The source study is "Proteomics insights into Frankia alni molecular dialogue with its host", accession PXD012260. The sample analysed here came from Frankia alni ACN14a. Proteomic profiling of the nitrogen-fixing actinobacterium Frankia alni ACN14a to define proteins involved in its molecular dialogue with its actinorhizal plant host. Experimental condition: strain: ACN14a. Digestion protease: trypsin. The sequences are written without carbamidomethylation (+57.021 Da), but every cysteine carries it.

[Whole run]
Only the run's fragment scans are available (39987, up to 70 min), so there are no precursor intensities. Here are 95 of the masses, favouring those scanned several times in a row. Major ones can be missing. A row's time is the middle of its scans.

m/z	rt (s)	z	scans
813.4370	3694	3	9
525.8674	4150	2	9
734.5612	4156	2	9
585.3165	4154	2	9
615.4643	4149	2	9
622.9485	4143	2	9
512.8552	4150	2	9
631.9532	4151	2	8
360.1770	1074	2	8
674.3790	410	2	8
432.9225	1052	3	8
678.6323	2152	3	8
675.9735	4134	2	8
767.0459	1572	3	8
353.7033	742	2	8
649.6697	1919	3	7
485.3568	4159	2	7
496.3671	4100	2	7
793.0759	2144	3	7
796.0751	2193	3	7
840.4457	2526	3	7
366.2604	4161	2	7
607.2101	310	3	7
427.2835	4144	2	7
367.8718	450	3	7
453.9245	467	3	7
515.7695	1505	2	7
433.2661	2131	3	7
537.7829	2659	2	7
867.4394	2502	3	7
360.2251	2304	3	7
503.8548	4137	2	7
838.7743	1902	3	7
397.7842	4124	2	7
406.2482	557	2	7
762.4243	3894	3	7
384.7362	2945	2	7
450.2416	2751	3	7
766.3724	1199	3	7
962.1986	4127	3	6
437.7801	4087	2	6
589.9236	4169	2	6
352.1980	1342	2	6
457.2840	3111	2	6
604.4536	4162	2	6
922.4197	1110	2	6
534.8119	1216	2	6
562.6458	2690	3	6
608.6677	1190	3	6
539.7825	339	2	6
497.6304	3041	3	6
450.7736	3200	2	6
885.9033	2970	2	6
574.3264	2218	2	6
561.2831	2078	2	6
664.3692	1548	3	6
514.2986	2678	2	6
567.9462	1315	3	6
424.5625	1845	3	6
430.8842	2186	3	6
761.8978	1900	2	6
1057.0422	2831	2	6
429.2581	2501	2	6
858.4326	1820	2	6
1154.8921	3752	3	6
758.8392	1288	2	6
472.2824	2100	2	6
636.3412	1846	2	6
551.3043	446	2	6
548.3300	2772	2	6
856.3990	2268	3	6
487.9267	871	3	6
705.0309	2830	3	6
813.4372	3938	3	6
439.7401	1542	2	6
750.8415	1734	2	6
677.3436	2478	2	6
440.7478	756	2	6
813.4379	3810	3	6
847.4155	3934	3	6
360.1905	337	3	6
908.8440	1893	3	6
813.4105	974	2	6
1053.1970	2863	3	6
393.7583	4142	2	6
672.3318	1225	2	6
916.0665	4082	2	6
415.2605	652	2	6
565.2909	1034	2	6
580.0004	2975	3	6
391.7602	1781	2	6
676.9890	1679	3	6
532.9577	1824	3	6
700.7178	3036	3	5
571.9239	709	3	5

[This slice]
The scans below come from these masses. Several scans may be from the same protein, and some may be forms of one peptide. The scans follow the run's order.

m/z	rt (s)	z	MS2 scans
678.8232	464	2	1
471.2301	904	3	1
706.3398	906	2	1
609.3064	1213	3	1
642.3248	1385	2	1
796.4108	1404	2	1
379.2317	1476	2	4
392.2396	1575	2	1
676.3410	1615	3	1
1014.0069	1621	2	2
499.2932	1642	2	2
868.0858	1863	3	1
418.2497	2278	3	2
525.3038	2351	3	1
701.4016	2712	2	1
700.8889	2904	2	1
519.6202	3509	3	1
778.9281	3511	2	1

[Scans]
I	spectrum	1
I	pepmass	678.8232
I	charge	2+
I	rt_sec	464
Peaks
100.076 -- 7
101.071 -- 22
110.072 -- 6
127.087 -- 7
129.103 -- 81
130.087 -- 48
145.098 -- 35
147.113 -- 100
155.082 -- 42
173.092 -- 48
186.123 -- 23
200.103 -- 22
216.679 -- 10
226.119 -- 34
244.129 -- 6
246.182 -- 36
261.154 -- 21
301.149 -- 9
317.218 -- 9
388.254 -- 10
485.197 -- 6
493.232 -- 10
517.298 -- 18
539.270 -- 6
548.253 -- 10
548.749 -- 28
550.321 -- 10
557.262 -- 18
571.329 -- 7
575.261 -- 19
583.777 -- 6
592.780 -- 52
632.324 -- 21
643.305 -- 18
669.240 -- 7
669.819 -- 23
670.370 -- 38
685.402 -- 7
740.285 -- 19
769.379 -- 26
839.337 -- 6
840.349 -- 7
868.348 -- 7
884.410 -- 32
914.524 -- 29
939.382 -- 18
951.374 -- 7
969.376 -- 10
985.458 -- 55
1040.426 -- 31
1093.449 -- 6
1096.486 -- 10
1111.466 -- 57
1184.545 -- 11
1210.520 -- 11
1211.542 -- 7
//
Assignment: ATAQTDHDEAAVK - 0.99
Ions assigned: 147.113: y1 +K, 246.182: y2 +V, 317.218: y3 +A, 388.254: y4 +A, 517.298: y5 +E, 632.324: y6 +D, 769.379: y7 +H, 884.410: y8 +D, 985.458: y9 +T, 493.232: y9^2, 557.262: y10^2 +Q, 1184.545: y11 +A, 592.780: y11^2, 643.305: y12^2 +T, 173.092: b2 +AT, 244.129: b3 +A, 840.349: b8, 485.197: b9^2 +E, 1040.426: b10 +A, 1111.466: b11 +A, 1210.520: b12 +V, 129.103: y1-H2O, 130.087: y1-NH3, 1096.486: y10-NH3, 548.253: y10-H2O^2, 548.749: y10-NH3^2, 583.777: y11-H2O^2, 155.082: b2-H2O, 226.119: b3-H2O, 951.374: b9-H2O, 1093.449: b11-H2O, 145.098: a2, 669.819: prec-H2O^2, 200.103: int AQ, 301.149: int TAQ, 101.071: imm. Q, 110.072: imm. H

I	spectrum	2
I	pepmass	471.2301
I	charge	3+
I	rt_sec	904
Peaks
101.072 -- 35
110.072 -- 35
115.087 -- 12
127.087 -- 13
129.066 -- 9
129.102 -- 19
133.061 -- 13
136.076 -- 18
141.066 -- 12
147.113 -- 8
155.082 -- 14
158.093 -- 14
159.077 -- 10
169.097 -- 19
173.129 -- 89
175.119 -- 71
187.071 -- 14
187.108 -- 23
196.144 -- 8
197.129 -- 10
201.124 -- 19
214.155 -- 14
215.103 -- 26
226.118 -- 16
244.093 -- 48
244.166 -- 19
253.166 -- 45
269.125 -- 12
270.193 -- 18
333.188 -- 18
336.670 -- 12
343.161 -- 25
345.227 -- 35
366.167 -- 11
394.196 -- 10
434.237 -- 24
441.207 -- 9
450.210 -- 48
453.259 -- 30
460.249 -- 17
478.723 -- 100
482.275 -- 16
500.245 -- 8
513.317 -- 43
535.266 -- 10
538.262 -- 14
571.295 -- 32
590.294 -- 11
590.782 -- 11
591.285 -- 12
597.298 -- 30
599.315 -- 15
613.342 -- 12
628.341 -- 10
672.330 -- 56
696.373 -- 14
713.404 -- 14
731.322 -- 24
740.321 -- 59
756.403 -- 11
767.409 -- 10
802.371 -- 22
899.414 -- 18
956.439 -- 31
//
Assignment: VDQIGPACHTGTR - 0.99
Ions assigned: 175.119: y1 +R, 333.188: y3 +GT, 434.237: y4 +T, 571.295: y5 +H, 731.322: y6 +C, 366.167: y6^2, 802.371: y7 +A, 899.414: y8 +P, 450.210: y8^2, 956.439: y9 +G, 478.723: y9^2, 535.266: y10^2 +I, 215.103: b2 +VD, 343.161: b3 +Q, 158.093: y1-NH3, 441.207: y8-H2O^2, 590.294: y11-H2O^2, 590.782: y11-NH3^2, 187.108: a2, 226.118: int GPA, 101.072: imm. Q, 110.072: imm. H, 591.285: y11-NH3^2 M+1
Probably co-isolated: IRPDDVAR [z=2] - 270.193: b2, 345.227: y3, 460.249: y4, 482.275: b4, 597.298: b5, 672.330: y6, 696.373: b6, 767.409: b7

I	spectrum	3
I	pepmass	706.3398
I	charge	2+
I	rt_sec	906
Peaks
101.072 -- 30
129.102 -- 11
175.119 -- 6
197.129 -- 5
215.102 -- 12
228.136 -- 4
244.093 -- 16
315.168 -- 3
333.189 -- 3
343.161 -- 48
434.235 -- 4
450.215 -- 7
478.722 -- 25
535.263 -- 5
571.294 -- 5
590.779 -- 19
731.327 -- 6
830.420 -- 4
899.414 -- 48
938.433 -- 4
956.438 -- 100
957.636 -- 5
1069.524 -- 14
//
The same neutral mass as scan 2, in a different charge state and at about the same time. Recurring here: scan 2's y4, y5, y6, y8, y8^2, y9, y9^2 and y10^2.
Assignment: VDQIGPACHTGTR - 0.99
Ions assigned: 175.119: y1 +R, 333.189: y3 +GT, 434.235: y4 +T, 571.294: y5 +H, 731.327: y6 +C, 899.414: y8 +PA, 450.215: y8^2, 956.438: y9 +G, 478.722: y9^2, 1069.524: y10 +I, 535.263: y10^2, 215.102: b2 +VD, 343.161: b3 +Q, 938.433: y9-H2O, 590.779: y11-NH3^2, 315.168: a3, 244.093: int DQ, 101.072: imm. Q

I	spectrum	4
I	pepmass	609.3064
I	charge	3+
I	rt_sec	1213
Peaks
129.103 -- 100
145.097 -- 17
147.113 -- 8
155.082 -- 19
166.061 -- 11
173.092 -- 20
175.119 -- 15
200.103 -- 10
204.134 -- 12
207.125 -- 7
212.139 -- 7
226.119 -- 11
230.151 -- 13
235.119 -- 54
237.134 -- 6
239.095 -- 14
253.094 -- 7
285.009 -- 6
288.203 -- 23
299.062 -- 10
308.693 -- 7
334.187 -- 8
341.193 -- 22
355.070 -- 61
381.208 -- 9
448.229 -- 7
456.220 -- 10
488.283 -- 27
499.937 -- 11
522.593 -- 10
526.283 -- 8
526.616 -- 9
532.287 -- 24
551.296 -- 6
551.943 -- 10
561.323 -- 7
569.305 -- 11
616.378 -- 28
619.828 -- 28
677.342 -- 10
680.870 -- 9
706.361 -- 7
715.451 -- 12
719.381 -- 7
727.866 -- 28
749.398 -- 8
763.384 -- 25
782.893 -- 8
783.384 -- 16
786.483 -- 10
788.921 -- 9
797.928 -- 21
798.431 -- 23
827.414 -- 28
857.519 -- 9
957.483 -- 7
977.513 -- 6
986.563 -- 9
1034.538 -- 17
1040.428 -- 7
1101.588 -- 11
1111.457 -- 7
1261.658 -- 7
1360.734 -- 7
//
Compared with scan 1, this peptide measures about 469.27 Da heavier. Recurring here: scan 1's b2, b10 and b11. Shifted by that mass: that scan's y1 to 616.378 (y5 here), y2 to 715.451 (y6 here), y3 to 786.483 (y7 here), y4 to 857.519 (y8 here), y5 to 986.563 (y9 here).
Assignment: ATAQTDHDEAAVKAEIR - 0.99
Ions assigned: 175.119: y1 +R, 288.203: y2 +I, 488.283: y4 +AE, 616.378: y5 +K, 308.693: y5^2, 715.451: y6 +V, 786.483: y7 +A, 857.519: y8 +A, 986.563: y9 +E, 1101.588: y10 +D, 551.296: y10^2, 619.828: y11^2 +H, 677.342: y12^2 +D, 727.866: y13^2 +T, 827.414: y15^2 +AQ, 551.943: y15^3, 173.092: b2 +AT, 1040.428: b10, 1111.457: b11 +A, 782.893: y14-H2O^2, 783.384: y14-NH3^2, 155.082: b2-H2O, 226.119: b3-H2O, 145.097: a2
Probably co-isolated: TKPHVNIGTIGHIDHGK [z=3] - 147.113: y1, 204.134: y2, 230.151: b2, 341.193: y3, 456.220: y4, 569.305: y5, 706.361: y6, 763.384: y7, 977.513: y9, 1034.538: y10, 1261.658: y12, 1360.734: y13

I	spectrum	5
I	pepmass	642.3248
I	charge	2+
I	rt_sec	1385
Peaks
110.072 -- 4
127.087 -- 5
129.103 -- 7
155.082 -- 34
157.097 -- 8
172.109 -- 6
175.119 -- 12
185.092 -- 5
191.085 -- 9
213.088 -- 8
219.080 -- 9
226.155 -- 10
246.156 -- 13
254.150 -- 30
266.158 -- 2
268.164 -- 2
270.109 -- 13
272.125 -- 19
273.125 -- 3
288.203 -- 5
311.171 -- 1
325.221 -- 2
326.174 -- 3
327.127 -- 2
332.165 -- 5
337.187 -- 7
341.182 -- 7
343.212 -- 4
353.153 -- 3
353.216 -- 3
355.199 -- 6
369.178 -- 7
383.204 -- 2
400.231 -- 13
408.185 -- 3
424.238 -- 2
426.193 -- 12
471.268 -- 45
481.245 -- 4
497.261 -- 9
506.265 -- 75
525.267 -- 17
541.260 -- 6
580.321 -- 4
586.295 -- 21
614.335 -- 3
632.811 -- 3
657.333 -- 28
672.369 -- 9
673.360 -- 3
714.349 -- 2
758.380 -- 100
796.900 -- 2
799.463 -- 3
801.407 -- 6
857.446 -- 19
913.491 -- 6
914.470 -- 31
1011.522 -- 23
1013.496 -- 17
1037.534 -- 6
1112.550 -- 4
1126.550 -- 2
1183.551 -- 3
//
Assignment: VGDPGVTADAGPAR picked at isotope +1 - 0.99
Ions assigned: 175.119: y1 +R, 246.156: y2 +A, 343.212: y3 +P, 400.231: y4 +G, 471.268: y5 +A, 586.295: y6 +D, 657.333: y7 +A, 758.380: y8 +T, 857.446: y9 +V, 914.470: y10 +G, 1011.522: y11 +P, 506.265: y11^2, 1126.550: y12 +D, 157.097: b2 +VG, 272.125: b3 +D, 369.178: b4 +P, 525.267: b6 +GV, 383.204: y4-NH3, 497.261: y11-H2O^2, 408.185: b5-H2O, 129.103: a2, 341.182: a4, 127.087: int PG-CO, 155.082: int PG, 185.092: int DP-CO, 213.088: int DP, 254.150: int PGV, 270.109: int GDP, 355.199: int PGVT, 541.260: int PGVTAD

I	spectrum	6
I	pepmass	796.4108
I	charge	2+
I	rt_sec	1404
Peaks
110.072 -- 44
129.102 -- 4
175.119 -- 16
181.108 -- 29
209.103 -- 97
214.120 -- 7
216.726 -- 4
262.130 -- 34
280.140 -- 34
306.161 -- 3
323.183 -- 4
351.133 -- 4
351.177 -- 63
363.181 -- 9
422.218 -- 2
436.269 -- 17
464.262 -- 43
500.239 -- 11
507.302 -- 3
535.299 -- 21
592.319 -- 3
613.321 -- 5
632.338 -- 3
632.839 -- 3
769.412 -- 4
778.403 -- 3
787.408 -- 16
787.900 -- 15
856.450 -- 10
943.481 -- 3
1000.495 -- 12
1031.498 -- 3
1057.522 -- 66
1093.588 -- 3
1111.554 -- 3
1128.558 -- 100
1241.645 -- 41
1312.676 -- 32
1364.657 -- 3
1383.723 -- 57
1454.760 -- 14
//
Assignment: HAAAIAGGSSGVLHGMR - 0.99
Ions assigned: 175.119: y1 +R, 306.161: y2 +M, 363.181: y3 +G, 500.239: y4 +H, 613.321: y5 +L, 769.412: y7 +GV, 856.450: y8 +S, 943.481: y9 +S, 1000.495: y10 +G, 1057.522: y11 +G, 1128.558: y12 +A, 1241.645: y13 +I, 1312.676: y14 +A, 1383.723: y15 +A, 1454.760: y16 +A, 209.103: b2 +HA, 280.140: b3 +A, 351.177: b4 +A, 464.262: b5 +I, 535.299: b6 +A, 592.319: b7 +G, 262.130: b3-H2O, 181.108: a2, 323.183: a4, 436.269: a5, 507.302: a6, 787.408: prec-H2O^2, 787.900: prec-NH3^2, 214.120: int AAA, 110.072: imm. H

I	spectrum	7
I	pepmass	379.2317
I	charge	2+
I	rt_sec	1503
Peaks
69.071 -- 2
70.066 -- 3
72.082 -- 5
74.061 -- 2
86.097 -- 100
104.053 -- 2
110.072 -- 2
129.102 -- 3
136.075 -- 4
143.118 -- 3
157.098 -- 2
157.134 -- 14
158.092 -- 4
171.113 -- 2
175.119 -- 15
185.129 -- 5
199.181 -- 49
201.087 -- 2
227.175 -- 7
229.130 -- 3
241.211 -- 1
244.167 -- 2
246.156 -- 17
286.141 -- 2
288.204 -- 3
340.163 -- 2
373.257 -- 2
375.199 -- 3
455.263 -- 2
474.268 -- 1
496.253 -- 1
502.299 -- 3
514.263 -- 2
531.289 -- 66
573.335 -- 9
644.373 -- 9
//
Assignment: IIGVEAR - 0.99
Ions assigned: 175.119: y1 +R, 246.156: y2 +A, 375.199: y3 +E, 474.268: y4 +V, 531.289: y5 +G, 644.373: y6 +I, 227.175: b2 +II, 158.092: y1-NH3, 229.130: y2-NH3, 514.263: y5-NH3, 199.181: a2, 129.102: int GV-CO, 143.118: int IG-CO, 157.098: int GV, 171.113: int IG, 201.087: int EA, 286.141: int GVE, 72.082: imm. V, 86.097: imm. L/I

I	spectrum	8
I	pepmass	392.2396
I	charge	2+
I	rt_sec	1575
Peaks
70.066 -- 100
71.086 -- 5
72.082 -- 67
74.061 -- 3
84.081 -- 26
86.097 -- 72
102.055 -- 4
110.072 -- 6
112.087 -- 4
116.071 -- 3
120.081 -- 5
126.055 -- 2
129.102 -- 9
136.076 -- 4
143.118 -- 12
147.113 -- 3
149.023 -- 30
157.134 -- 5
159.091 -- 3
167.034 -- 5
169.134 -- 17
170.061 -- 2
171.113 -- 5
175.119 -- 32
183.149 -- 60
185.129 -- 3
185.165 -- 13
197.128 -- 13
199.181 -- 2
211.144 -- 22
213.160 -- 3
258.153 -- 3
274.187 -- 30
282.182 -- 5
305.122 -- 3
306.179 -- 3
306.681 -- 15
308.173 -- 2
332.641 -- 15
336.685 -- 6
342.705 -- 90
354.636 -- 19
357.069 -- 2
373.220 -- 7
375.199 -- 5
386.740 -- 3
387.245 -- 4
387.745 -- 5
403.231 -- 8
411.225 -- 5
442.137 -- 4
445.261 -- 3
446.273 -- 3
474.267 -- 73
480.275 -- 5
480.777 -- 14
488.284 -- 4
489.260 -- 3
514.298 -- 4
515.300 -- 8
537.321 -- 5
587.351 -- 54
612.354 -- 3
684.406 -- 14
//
Assignment: VPLAEVR - 0.99
Ions assigned: 175.119: y1 +R, 274.187: y2 +V, 403.231: y3 +E, 474.267: y4 +A, 587.351: y5 +L, 684.406: y6 +P, 342.705: y6^2, 197.128: b2 +VP, 169.134: a2, 157.134: int LA-CO, 183.149: int PL-CO, 185.129: int LA, 211.144: int PL, 282.182: int PLA, 411.225: int PLAE, 70.066: imm. P, 72.082: imm. V, 86.097: imm. L/I, 102.055: imm. E, 112.087: imm. R-NH3

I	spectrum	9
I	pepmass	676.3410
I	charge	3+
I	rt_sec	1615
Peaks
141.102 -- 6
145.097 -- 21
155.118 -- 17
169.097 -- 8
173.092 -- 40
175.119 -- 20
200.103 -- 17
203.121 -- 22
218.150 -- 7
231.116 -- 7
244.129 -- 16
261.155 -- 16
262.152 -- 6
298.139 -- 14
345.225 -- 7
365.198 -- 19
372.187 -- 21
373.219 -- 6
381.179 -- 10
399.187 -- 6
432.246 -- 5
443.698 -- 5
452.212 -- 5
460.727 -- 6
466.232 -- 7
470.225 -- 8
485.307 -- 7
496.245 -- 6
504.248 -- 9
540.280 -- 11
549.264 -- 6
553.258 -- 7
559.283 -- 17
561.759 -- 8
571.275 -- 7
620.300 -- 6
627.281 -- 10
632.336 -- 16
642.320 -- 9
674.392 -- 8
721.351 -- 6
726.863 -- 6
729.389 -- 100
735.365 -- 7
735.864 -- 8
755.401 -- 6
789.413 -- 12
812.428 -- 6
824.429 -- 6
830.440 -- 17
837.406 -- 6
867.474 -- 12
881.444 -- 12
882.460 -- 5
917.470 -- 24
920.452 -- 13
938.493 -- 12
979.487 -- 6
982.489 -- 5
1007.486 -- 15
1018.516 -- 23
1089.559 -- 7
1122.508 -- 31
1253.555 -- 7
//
Assignment: TAAQPAPAETATSTPSAEAVR - 0.99
Ions assigned: 175.119: y1 +R, 345.225: y3 +AV, 632.336: y6 +SAE, 729.389: y7 +P, 365.198: y7^2, 830.440: y8 +T, 917.470: y9 +S, 1018.516: y10 +T, 1089.559: y11 +A, 173.092: b2 +TA, 244.129: b3 +A, 372.187: b4 +Q, 540.280: b6 +PA, 837.406: b9 +PAE, 812.428: y8-H2O, 735.365: y15-H2O^2, 735.864: y15-NH3^2, 452.212: b5-NH3, 620.300: b7-NH3, 920.452: b10-H2O, 145.097: a2, 141.102: int PA-CO, 169.097: int PA, 200.103: int AQ, 298.139: int PAE, 399.187: int PAET, 466.232: int PAPAE, 470.225: int PAETA, 571.275: int PAETAT

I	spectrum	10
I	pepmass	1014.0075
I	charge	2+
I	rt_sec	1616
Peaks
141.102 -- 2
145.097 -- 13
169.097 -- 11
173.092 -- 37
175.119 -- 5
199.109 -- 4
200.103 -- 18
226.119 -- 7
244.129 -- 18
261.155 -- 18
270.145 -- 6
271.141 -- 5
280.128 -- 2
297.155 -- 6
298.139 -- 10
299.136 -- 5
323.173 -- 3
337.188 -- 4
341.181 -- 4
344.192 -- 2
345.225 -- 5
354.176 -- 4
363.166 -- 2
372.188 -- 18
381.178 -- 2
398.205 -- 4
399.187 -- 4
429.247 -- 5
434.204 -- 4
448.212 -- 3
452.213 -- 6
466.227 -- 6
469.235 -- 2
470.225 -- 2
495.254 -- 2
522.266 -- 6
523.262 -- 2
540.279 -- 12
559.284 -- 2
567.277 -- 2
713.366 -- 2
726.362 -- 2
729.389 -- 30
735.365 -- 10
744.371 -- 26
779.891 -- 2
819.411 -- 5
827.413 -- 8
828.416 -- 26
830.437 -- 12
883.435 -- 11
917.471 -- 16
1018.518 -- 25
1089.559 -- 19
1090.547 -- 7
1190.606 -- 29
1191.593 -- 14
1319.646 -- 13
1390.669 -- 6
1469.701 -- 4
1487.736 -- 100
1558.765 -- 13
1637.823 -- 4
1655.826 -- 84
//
The same neutral mass as scan 9, in a different charge state and at about the same time. The peaks in common include scan 9's b6, y1, y3, y7, y8, y9, y10 and y11.
Assignment: TAAQPAPAETATSTPSAEAVR - 0.99
Ions assigned: 175.119: y1 +R, 345.225: y3 +AV, 729.389: y7, 830.437: y8 +T, 917.471: y9 +S, 1018.518: y10 +T, 1089.559: y11 +A, 1190.606: y12 +T, 1319.646: y13 +E, 1487.736: y15 +PA, 744.371: y15^2, 1558.765: y16 +A, 779.891: y16^2, 1655.826: y17 +P, 828.416: y17^2, 173.092: b2 +TA, 244.129: b3 +A, 372.188: b4 +Q, 540.279: b6 +PA, 735.365: y15-H2O^2, 1637.823: y17-H2O, 883.435: y18-H2O^2, 226.119: b3-H2O, 354.176: b4-H2O, 452.213: b5-NH3, 522.266: b6-H2O, 145.097: a2, 344.192: a4, 141.102: int PA-CO, 169.097: int PA, 199.109: int TP, 200.103: int AQ, 271.141: int AAQ, 280.128: int PAE-H2O, 297.155: int AQP, 298.139: int PAE, 337.188: int PAPA, 399.187: int PAET, 466.227: int PAPAE, 470.225: int PAETA, 567.277: int PAPAET

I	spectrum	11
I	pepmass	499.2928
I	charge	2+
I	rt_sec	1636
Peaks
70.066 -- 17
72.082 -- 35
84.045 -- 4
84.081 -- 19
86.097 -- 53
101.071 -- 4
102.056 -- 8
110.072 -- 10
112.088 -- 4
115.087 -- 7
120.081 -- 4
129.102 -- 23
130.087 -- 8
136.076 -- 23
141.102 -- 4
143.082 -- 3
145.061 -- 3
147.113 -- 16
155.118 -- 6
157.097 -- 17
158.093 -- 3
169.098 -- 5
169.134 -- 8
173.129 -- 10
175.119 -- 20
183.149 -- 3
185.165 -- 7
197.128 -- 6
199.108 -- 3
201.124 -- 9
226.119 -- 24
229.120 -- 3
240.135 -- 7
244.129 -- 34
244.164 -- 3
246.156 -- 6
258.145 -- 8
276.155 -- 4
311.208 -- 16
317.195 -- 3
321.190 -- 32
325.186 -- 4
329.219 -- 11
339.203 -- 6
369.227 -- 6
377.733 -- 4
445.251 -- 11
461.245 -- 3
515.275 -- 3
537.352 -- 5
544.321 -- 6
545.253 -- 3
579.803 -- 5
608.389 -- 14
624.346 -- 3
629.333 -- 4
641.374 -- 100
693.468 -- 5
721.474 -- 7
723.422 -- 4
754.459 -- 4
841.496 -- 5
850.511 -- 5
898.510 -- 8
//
Assignment: VGSLPVQAAR - 0.99
Ions assigned: 175.119: y1 +R, 246.156: y2 +A, 317.195: y3 +A, 445.251: y4 +Q, 544.321: y5 +V, 641.374: y6 +P, 321.190: y6^2, 754.459: y7 +L, 377.733: y7^2, 841.496: y8 +S, 898.510: y9 +G, 157.097: b2 +VG, 244.129: b3 +S, 158.093: y1-NH3, 624.346: y6-NH3, 226.119: b3-H2O, 339.203: b4-H2O, 129.102: a2, 115.087: int AA-CO, 143.082: int AA, 145.061: int GS, 169.134: int PV-CO, 173.129: int SL-CO, 197.128: int PV, 201.124: int SL, 240.135: int GSL-H2O, 258.145: int GSL, 325.186: int PVQ, 70.066: imm. P, 72.082: imm. V, 84.045: imm. Q-NH3, 86.097: imm. L/I, 101.071: imm. Q, 112.088: imm. R-NH3

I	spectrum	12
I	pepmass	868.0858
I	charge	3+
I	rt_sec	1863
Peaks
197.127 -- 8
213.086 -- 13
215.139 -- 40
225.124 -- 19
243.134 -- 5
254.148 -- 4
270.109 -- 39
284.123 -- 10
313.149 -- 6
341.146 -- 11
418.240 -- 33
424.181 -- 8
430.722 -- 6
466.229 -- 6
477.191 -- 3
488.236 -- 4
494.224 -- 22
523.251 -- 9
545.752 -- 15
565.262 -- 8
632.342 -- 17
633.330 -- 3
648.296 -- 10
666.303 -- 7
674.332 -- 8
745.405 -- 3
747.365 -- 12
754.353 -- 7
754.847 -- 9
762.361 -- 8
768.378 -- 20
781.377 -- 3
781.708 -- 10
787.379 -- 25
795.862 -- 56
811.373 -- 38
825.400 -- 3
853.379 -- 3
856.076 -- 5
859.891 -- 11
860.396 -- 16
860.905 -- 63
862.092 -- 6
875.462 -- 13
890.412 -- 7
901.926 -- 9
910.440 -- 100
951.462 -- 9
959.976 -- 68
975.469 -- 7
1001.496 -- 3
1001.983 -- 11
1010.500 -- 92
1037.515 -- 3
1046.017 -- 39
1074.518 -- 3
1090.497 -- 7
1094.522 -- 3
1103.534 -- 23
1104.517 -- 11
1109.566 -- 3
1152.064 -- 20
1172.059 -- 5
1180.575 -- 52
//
Assignment: ELGPDATVVVNCSGRGDKDVDTAAR - 0.99
Ions assigned: 418.240: y4, 632.342: y6 +VD, 747.365: y7 +D, 875.462: y8 +K, 674.332: y13^2, 754.353: y14^2 +C, 811.373: y15^2 +N, 860.905: y16^2 +V, 910.440: y17^2 +V, 959.976: y18^2 +V, 1010.500: y19^2 +T, 1046.017: y20^2 +A, 1103.534: y21^2 +D, 1152.064: y22^2 +P, 768.378: y22^3, 1180.575: y23^2 +G, 787.379: y23^3, 243.134: b2 +EL, 901.926: y17-NH3^2, 951.462: y18-NH3^2, 1001.496: y19-H2O^2, 1001.983: y19-NH3^2, 1037.515: y20-NH3^2, 1094.522: y21-H2O^2, 1172.059: y23-NH3^2, 225.124: b2-H2O, 494.224: b5-H2O, 565.262: b6-H2O, 666.303: b7-H2O, 215.139: a2, 862.092: prec-H2O^3, 213.086: int PD, 270.109: int GPD, 284.123: int PDA, 341.146: int GPDA, 754.847: y14^2 M+1

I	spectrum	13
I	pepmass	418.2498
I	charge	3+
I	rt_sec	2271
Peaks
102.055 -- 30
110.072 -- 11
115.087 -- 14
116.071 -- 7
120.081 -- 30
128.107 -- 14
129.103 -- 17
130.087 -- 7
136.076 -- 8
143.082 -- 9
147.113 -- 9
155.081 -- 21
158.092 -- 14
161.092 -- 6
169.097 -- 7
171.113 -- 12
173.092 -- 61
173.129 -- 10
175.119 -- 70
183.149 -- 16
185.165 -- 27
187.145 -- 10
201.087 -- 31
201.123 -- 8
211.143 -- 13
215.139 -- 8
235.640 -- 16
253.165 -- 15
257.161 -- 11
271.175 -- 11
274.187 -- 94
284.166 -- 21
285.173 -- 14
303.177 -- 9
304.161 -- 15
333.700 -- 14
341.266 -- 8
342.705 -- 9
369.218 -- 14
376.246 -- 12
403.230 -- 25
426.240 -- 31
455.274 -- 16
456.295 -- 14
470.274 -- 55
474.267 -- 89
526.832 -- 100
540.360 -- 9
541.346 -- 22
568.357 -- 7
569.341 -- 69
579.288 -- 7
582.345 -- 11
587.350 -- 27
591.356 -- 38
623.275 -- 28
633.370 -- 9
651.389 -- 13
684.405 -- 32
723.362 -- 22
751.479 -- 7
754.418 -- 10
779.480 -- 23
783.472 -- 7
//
Compared with scan 8, the neutral mass is about 469.26 Da heavier. Recurring here: scan 8's y1, y2, y3, y4, y5, y6 and y6^2.
Assignment: AEIRVPLAEVR - 0.99
Ions assigned: 175.119: y1 +R, 274.187: y2 +V, 403.230: y3 +E, 474.267: y4 +A, 587.350: y5 +L, 684.405: y6 +P, 342.705: y6^2, 783.472: y7 +V, 526.832: y9^2 +IR, 591.356: y10^2 +E, 201.087: b2 +AE, 470.274: b4 +IR, 235.640: b4^2, 569.341: b5 +V, 285.173: b5^2, 333.700: b6^2 +P, 779.480: b7 +L, 158.092: y1-NH3, 257.161: y2-NH3, 582.345: y10-H2O^2, 173.092: a2, 541.346: a5, 751.479: a7, 183.149: int PL-CO, 211.143: int PL, 102.055: imm. E

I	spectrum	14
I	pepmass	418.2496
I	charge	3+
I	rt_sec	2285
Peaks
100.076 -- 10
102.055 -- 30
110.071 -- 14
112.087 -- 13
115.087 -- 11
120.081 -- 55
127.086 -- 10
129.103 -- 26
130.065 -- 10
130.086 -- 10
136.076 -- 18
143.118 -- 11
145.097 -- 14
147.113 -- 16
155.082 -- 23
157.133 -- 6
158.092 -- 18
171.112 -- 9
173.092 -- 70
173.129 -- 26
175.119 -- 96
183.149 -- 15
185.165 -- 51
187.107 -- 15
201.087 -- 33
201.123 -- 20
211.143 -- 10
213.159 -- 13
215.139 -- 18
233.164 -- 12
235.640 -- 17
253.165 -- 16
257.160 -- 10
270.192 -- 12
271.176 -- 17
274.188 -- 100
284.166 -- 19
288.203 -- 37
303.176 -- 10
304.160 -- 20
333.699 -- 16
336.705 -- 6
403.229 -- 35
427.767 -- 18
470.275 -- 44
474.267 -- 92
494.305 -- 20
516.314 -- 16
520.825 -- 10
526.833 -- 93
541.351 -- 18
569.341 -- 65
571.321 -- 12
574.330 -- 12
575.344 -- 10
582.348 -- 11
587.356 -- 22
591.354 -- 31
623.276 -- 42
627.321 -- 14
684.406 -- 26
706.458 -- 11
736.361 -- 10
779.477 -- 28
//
Same precursor as scan 13 and at about the same time. Recurring here: that scan's y1, y2, y3, y4, y5, y6, y9^2 and y10^2.
Assignment: AEIRVPLAEVR - 0.99
Ions assigned: 175.119: y1 +R, 274.188: y2 +V, 403.229: y3 +E, 474.267: y4 +A, 587.356: y5 +L, 684.406: y6 +P, 526.833: y9^2 +IRV, 591.354: y10^2 +E, 201.087: b2 +AE, 470.275: b4 +IR, 235.640: b4^2, 569.341: b5 +V, 333.699: b6^2 +P, 779.477: b7 +L, 158.092: y1-NH3, 257.160: y2-NH3, 582.348: y10-H2O^2, 173.092: a2, 183.149: int PL-CO, 211.143: int PL, 270.192: int IR, 102.055: imm. E, 112.087: imm. R-NH3

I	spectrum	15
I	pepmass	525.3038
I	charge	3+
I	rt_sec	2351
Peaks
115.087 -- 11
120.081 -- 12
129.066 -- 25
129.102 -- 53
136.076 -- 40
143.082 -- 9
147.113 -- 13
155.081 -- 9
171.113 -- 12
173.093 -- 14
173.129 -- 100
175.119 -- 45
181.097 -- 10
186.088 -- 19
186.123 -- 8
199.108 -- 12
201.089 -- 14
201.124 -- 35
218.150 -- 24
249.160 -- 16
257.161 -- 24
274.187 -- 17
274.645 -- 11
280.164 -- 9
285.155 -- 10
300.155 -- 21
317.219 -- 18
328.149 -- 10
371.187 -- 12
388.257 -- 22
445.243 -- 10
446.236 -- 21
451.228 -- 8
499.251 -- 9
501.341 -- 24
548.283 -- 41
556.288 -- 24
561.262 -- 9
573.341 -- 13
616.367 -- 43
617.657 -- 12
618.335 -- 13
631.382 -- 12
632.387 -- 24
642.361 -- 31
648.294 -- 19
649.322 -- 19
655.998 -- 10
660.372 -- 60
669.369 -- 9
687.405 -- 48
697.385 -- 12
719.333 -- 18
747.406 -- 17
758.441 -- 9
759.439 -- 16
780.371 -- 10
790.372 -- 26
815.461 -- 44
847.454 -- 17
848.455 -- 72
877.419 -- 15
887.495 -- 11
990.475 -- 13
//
Assignment: KPIYASVGAADLAVAK - 0.99
Ions assigned: 147.113: y1 +K, 218.150: y2 +A, 317.219: y3 +V, 388.257: y4 +A, 501.341: y5 +L, 616.367: y6 +D, 687.405: y7 +A, 758.441: y8 +A, 815.461: y9 +G, 618.335: y13^2, 573.341: b5, 660.372: b6 +S, 759.439: b7 +V, 887.495: b9 +GA, 129.102: y1-H2O, 201.124: y2-NH3, 642.361: b6-H2O, 300.155: int ADL, 445.243: int PIYA, 136.076: imm. Y
Probably co-isolated: GKPETLAPMTPFER [z=3] - 175.119: y1, 186.123: b2, 451.228: y3, 548.283: y4, 697.385: b7, 780.371: y6, 877.419: y7

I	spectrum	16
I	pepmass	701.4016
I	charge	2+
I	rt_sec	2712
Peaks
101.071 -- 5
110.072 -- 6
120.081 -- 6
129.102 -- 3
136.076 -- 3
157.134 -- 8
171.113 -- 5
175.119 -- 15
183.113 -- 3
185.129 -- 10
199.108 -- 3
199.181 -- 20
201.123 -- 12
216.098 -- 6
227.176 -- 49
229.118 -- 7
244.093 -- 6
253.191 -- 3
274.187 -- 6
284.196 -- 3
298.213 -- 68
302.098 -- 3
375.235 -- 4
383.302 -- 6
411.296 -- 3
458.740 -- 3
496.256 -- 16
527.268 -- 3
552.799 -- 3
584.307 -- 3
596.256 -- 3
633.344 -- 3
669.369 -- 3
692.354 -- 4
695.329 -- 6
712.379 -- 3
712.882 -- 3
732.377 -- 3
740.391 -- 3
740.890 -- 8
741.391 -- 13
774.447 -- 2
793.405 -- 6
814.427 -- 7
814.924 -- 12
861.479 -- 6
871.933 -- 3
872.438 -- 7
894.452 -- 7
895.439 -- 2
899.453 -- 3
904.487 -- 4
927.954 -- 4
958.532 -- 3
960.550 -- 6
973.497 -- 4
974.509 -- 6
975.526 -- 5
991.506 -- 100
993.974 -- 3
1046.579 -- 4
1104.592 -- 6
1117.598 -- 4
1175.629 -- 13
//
Assignment: LLALPTTTTSEVR - 0.99
Ions assigned: 175.119: y1 +R, 274.187: y2 +V, 692.354: y6, 793.405: y7 +T, 894.452: y8 +T, 991.506: y9 +P, 496.256: y9^2, 1104.592: y10 +L, 552.799: y10^2, 1175.629: y11 +A, 227.176: b2 +LL, 298.213: b3 +A, 411.296: b4 +L, 973.497: y9-H2O, 199.181: a2, 383.302: a4, 157.134: int LA-CO, 171.113: int PT-CO, 185.129: int LA, 199.108: int PT, 201.123: int EV-CO, 229.118: int EV

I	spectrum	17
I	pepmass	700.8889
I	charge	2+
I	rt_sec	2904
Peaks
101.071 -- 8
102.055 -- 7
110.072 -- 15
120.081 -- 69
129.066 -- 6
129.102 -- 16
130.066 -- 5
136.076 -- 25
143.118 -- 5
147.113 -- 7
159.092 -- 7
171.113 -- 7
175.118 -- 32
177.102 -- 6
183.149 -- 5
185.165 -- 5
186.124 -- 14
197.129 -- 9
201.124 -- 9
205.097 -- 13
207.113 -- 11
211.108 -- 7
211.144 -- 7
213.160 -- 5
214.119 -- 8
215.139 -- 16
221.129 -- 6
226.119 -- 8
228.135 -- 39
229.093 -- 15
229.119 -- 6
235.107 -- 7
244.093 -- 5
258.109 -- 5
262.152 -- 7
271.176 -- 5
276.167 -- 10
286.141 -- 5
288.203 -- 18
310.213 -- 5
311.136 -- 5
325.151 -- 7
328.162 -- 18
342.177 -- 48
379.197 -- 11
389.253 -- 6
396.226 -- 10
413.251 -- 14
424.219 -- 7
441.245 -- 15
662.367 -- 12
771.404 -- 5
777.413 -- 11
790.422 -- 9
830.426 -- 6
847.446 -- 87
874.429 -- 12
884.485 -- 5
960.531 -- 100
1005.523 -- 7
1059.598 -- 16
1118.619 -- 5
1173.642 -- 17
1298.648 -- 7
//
Assignment: INNVLGQCLLTR - 0.99
Ions assigned: 175.118: y1 +R, 276.167: y2 +T, 389.253: y3 +L, 662.367: y5 +CL, 790.422: y6 +Q, 847.446: y7 +G, 960.531: y8 +L, 1059.598: y9 +V, 1173.642: y10 +N, 228.135: b2 +IN, 342.177: b3 +N, 441.245: b4 +V, 830.426: y7-NH3, 211.108: b2-NH3, 325.151: b3-NH3, 413.251: a4, 143.118: int LG-CO, 171.113: int LG, 185.165: int VL-CO, 186.124: int NV-CO, 197.129: int LT-H2O, 213.160: int VL, 214.119: int NV, 215.139: int LT, 229.093: int NN, 328.162: int NNV, 101.071: imm. Q

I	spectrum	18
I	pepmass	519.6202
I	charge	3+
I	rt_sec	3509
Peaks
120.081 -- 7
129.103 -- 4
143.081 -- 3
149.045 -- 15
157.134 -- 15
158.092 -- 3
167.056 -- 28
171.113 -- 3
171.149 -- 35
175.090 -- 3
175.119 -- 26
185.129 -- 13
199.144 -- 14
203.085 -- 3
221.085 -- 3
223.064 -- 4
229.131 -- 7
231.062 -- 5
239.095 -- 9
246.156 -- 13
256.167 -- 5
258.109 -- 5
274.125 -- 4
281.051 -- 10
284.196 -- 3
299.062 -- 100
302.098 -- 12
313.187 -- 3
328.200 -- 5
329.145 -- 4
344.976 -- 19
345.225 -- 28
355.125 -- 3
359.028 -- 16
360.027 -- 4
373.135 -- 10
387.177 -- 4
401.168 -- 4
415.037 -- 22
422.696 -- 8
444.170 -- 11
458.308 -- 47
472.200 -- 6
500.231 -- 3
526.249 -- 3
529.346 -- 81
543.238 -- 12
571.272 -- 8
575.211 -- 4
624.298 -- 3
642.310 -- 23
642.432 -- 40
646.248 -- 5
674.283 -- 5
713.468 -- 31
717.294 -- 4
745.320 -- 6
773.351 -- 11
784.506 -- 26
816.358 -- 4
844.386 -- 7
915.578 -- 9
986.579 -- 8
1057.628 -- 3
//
Assignment: VVDDAAAMAALALVAR - 0.99
Ions assigned: 175.119: y1 +R, 246.156: y2 +A, 345.225: y3 +V, 458.308: y4 +L, 529.346: y5 +A, 642.432: y6 +L, 713.468: y7 +A, 784.506: y8 +A, 986.579: y10 +AM, 1057.628: y11 +A, 199.144: b2 +VV, 500.231: b5 +DDA, 571.272: b6 +A, 642.310: b7 +A, 773.351: b8 +M, 844.386: b9 +A, 158.092: y1-NH3, 229.131: y2-NH3, 328.200: y3-NH3, 624.298: b7-H2O, 171.149: a2, 143.081: int AA, 157.134: int AL-CO, 171.113: int VA, 175.090: int AM-CO, 185.129: int AL, 203.085: int AM, 231.062: int DD, 256.167: int AAL, 258.109: int DAA, 274.125: int AAM, 284.196: int ALV, 302.098: int DDA, 329.145: int DAAA, 373.135: int DDAA, 401.168: int VDDA

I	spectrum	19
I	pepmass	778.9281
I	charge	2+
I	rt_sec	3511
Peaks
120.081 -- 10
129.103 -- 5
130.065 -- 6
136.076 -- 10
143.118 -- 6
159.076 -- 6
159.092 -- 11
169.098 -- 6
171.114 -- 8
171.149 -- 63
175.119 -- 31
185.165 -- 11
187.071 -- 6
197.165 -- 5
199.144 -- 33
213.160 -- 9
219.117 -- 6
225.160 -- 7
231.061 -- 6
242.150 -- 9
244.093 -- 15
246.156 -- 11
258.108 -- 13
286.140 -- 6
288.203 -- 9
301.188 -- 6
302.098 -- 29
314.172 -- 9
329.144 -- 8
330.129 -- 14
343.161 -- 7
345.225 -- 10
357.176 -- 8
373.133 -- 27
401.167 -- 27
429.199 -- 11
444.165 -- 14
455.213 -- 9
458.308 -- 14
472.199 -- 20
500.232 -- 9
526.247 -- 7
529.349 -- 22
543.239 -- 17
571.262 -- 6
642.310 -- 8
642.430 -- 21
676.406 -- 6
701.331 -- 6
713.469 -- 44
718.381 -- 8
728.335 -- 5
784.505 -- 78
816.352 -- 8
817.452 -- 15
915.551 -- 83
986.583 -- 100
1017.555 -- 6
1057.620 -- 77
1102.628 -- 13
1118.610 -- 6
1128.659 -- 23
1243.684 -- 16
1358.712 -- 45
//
The same neutral mass as scan 18, in a different charge state and at about the same time. The peaks in common include scan 18's y3, y4, y5, y6, y7, y8, y10 and y11.
Assignment: VVDDAAAMAALALVAR - 0.99
Ions assigned: 175.119: y1 +R, 246.156: y2 +A, 345.225: y3 +V, 458.308: y4 +L, 529.349: y5 +A, 642.430: y6 +L, 713.469: y7 +A, 784.505: y8 +A, 915.551: y9 +M, 986.583: y10 +A, 1057.620: y11 +A, 1128.659: y12 +A, 1243.684: y13 +D, 1358.712: y14 +D, 199.144: b2 +VV, 314.172: b3 +D, 429.199: b4 +D, 500.232: b5 +A, 642.310: b7 +AA, 171.149: a2, 143.118: int VA-CO, 159.076: int DA-CO, 171.114: int VA, 185.165: int LV-CO, 187.071: int DA, 213.160: int LV, 231.061: int DD, 258.108: int DAA, 302.098: int DDA, 329.144: int DAAA, 330.129: int VDD, 373.133: int DDAA, 401.167: int VDDA

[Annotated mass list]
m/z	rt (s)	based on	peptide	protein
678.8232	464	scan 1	ATAQTDHDEAAVK	Uncharacterized protein (Q0RS44)
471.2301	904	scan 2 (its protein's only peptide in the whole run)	VDQIGPACHTGTR	hisI (rests on one peptide)
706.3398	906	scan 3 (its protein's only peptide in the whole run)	VDQIGPACHTGTR	hisI (rests on one peptide)
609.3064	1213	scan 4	ATAQTDHDEAAVKAEIR	Uncharacterized protein (Q0RS44)
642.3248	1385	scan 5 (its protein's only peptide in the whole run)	VGDPGVTADAGPAR picked at isotope +1	hisI (rests on one peptide)
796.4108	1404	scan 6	HAAAIAGGSSGVLHGMR	trpB
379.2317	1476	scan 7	IIGVEAR	trpB
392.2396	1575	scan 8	VPLAEVR	Uncharacterized protein (Q0RS44)
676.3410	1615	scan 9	TAAQPAPAETATSTPSAEAVR	trpB
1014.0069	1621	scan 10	TAAQPAPAETATSTPSAEAVR	trpB
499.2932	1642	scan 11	VGSLPVQAAR	Uncharacterized protein (Q0RS44)
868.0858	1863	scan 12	ELGPDATVVVNCSGRGDKDVDTAAR	trpB
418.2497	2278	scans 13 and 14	AEIRVPLAEVR	Uncharacterized protein (Q0RS44)
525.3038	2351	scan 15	KPIYASVGAADLAVAK	Uncharacterized protein (Q0RS44)
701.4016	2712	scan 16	LLALPTTTTSEVR	Uncharacterized protein (Q0RS44)
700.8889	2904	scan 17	INNVLGQCLLTR	trpB
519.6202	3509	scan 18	VVDDAAAMAALALVAR	trpB
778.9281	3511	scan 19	VVDDAAAMAALALVAR	trpB

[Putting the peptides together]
- Scans 1, 4, 8, 11, 13, 14, 15 and 16: 7 peptides of Uncharacterized protein (FRAAL0955, Q0RS44). These scans cover residues 26-78 and 84-93 of its 183 residues.
- Scans 2, 3 and 5: 2 peptides of Phosphoribosyl-AMP cyclohydrolase (hisI, Q0RFX5). These scans cover residues 95-107 and 119-132 of its 132 residues.
- Scans 6, 7, 9, 10, 12, 17, 18 and 19: 6 peptides of Tryptophan synthase beta chain (trpB, Q0RFY0). These scans cover residues 5-25, 121-132, 240-246, 300-316, 359-374 and 397-421 of its 440 residues.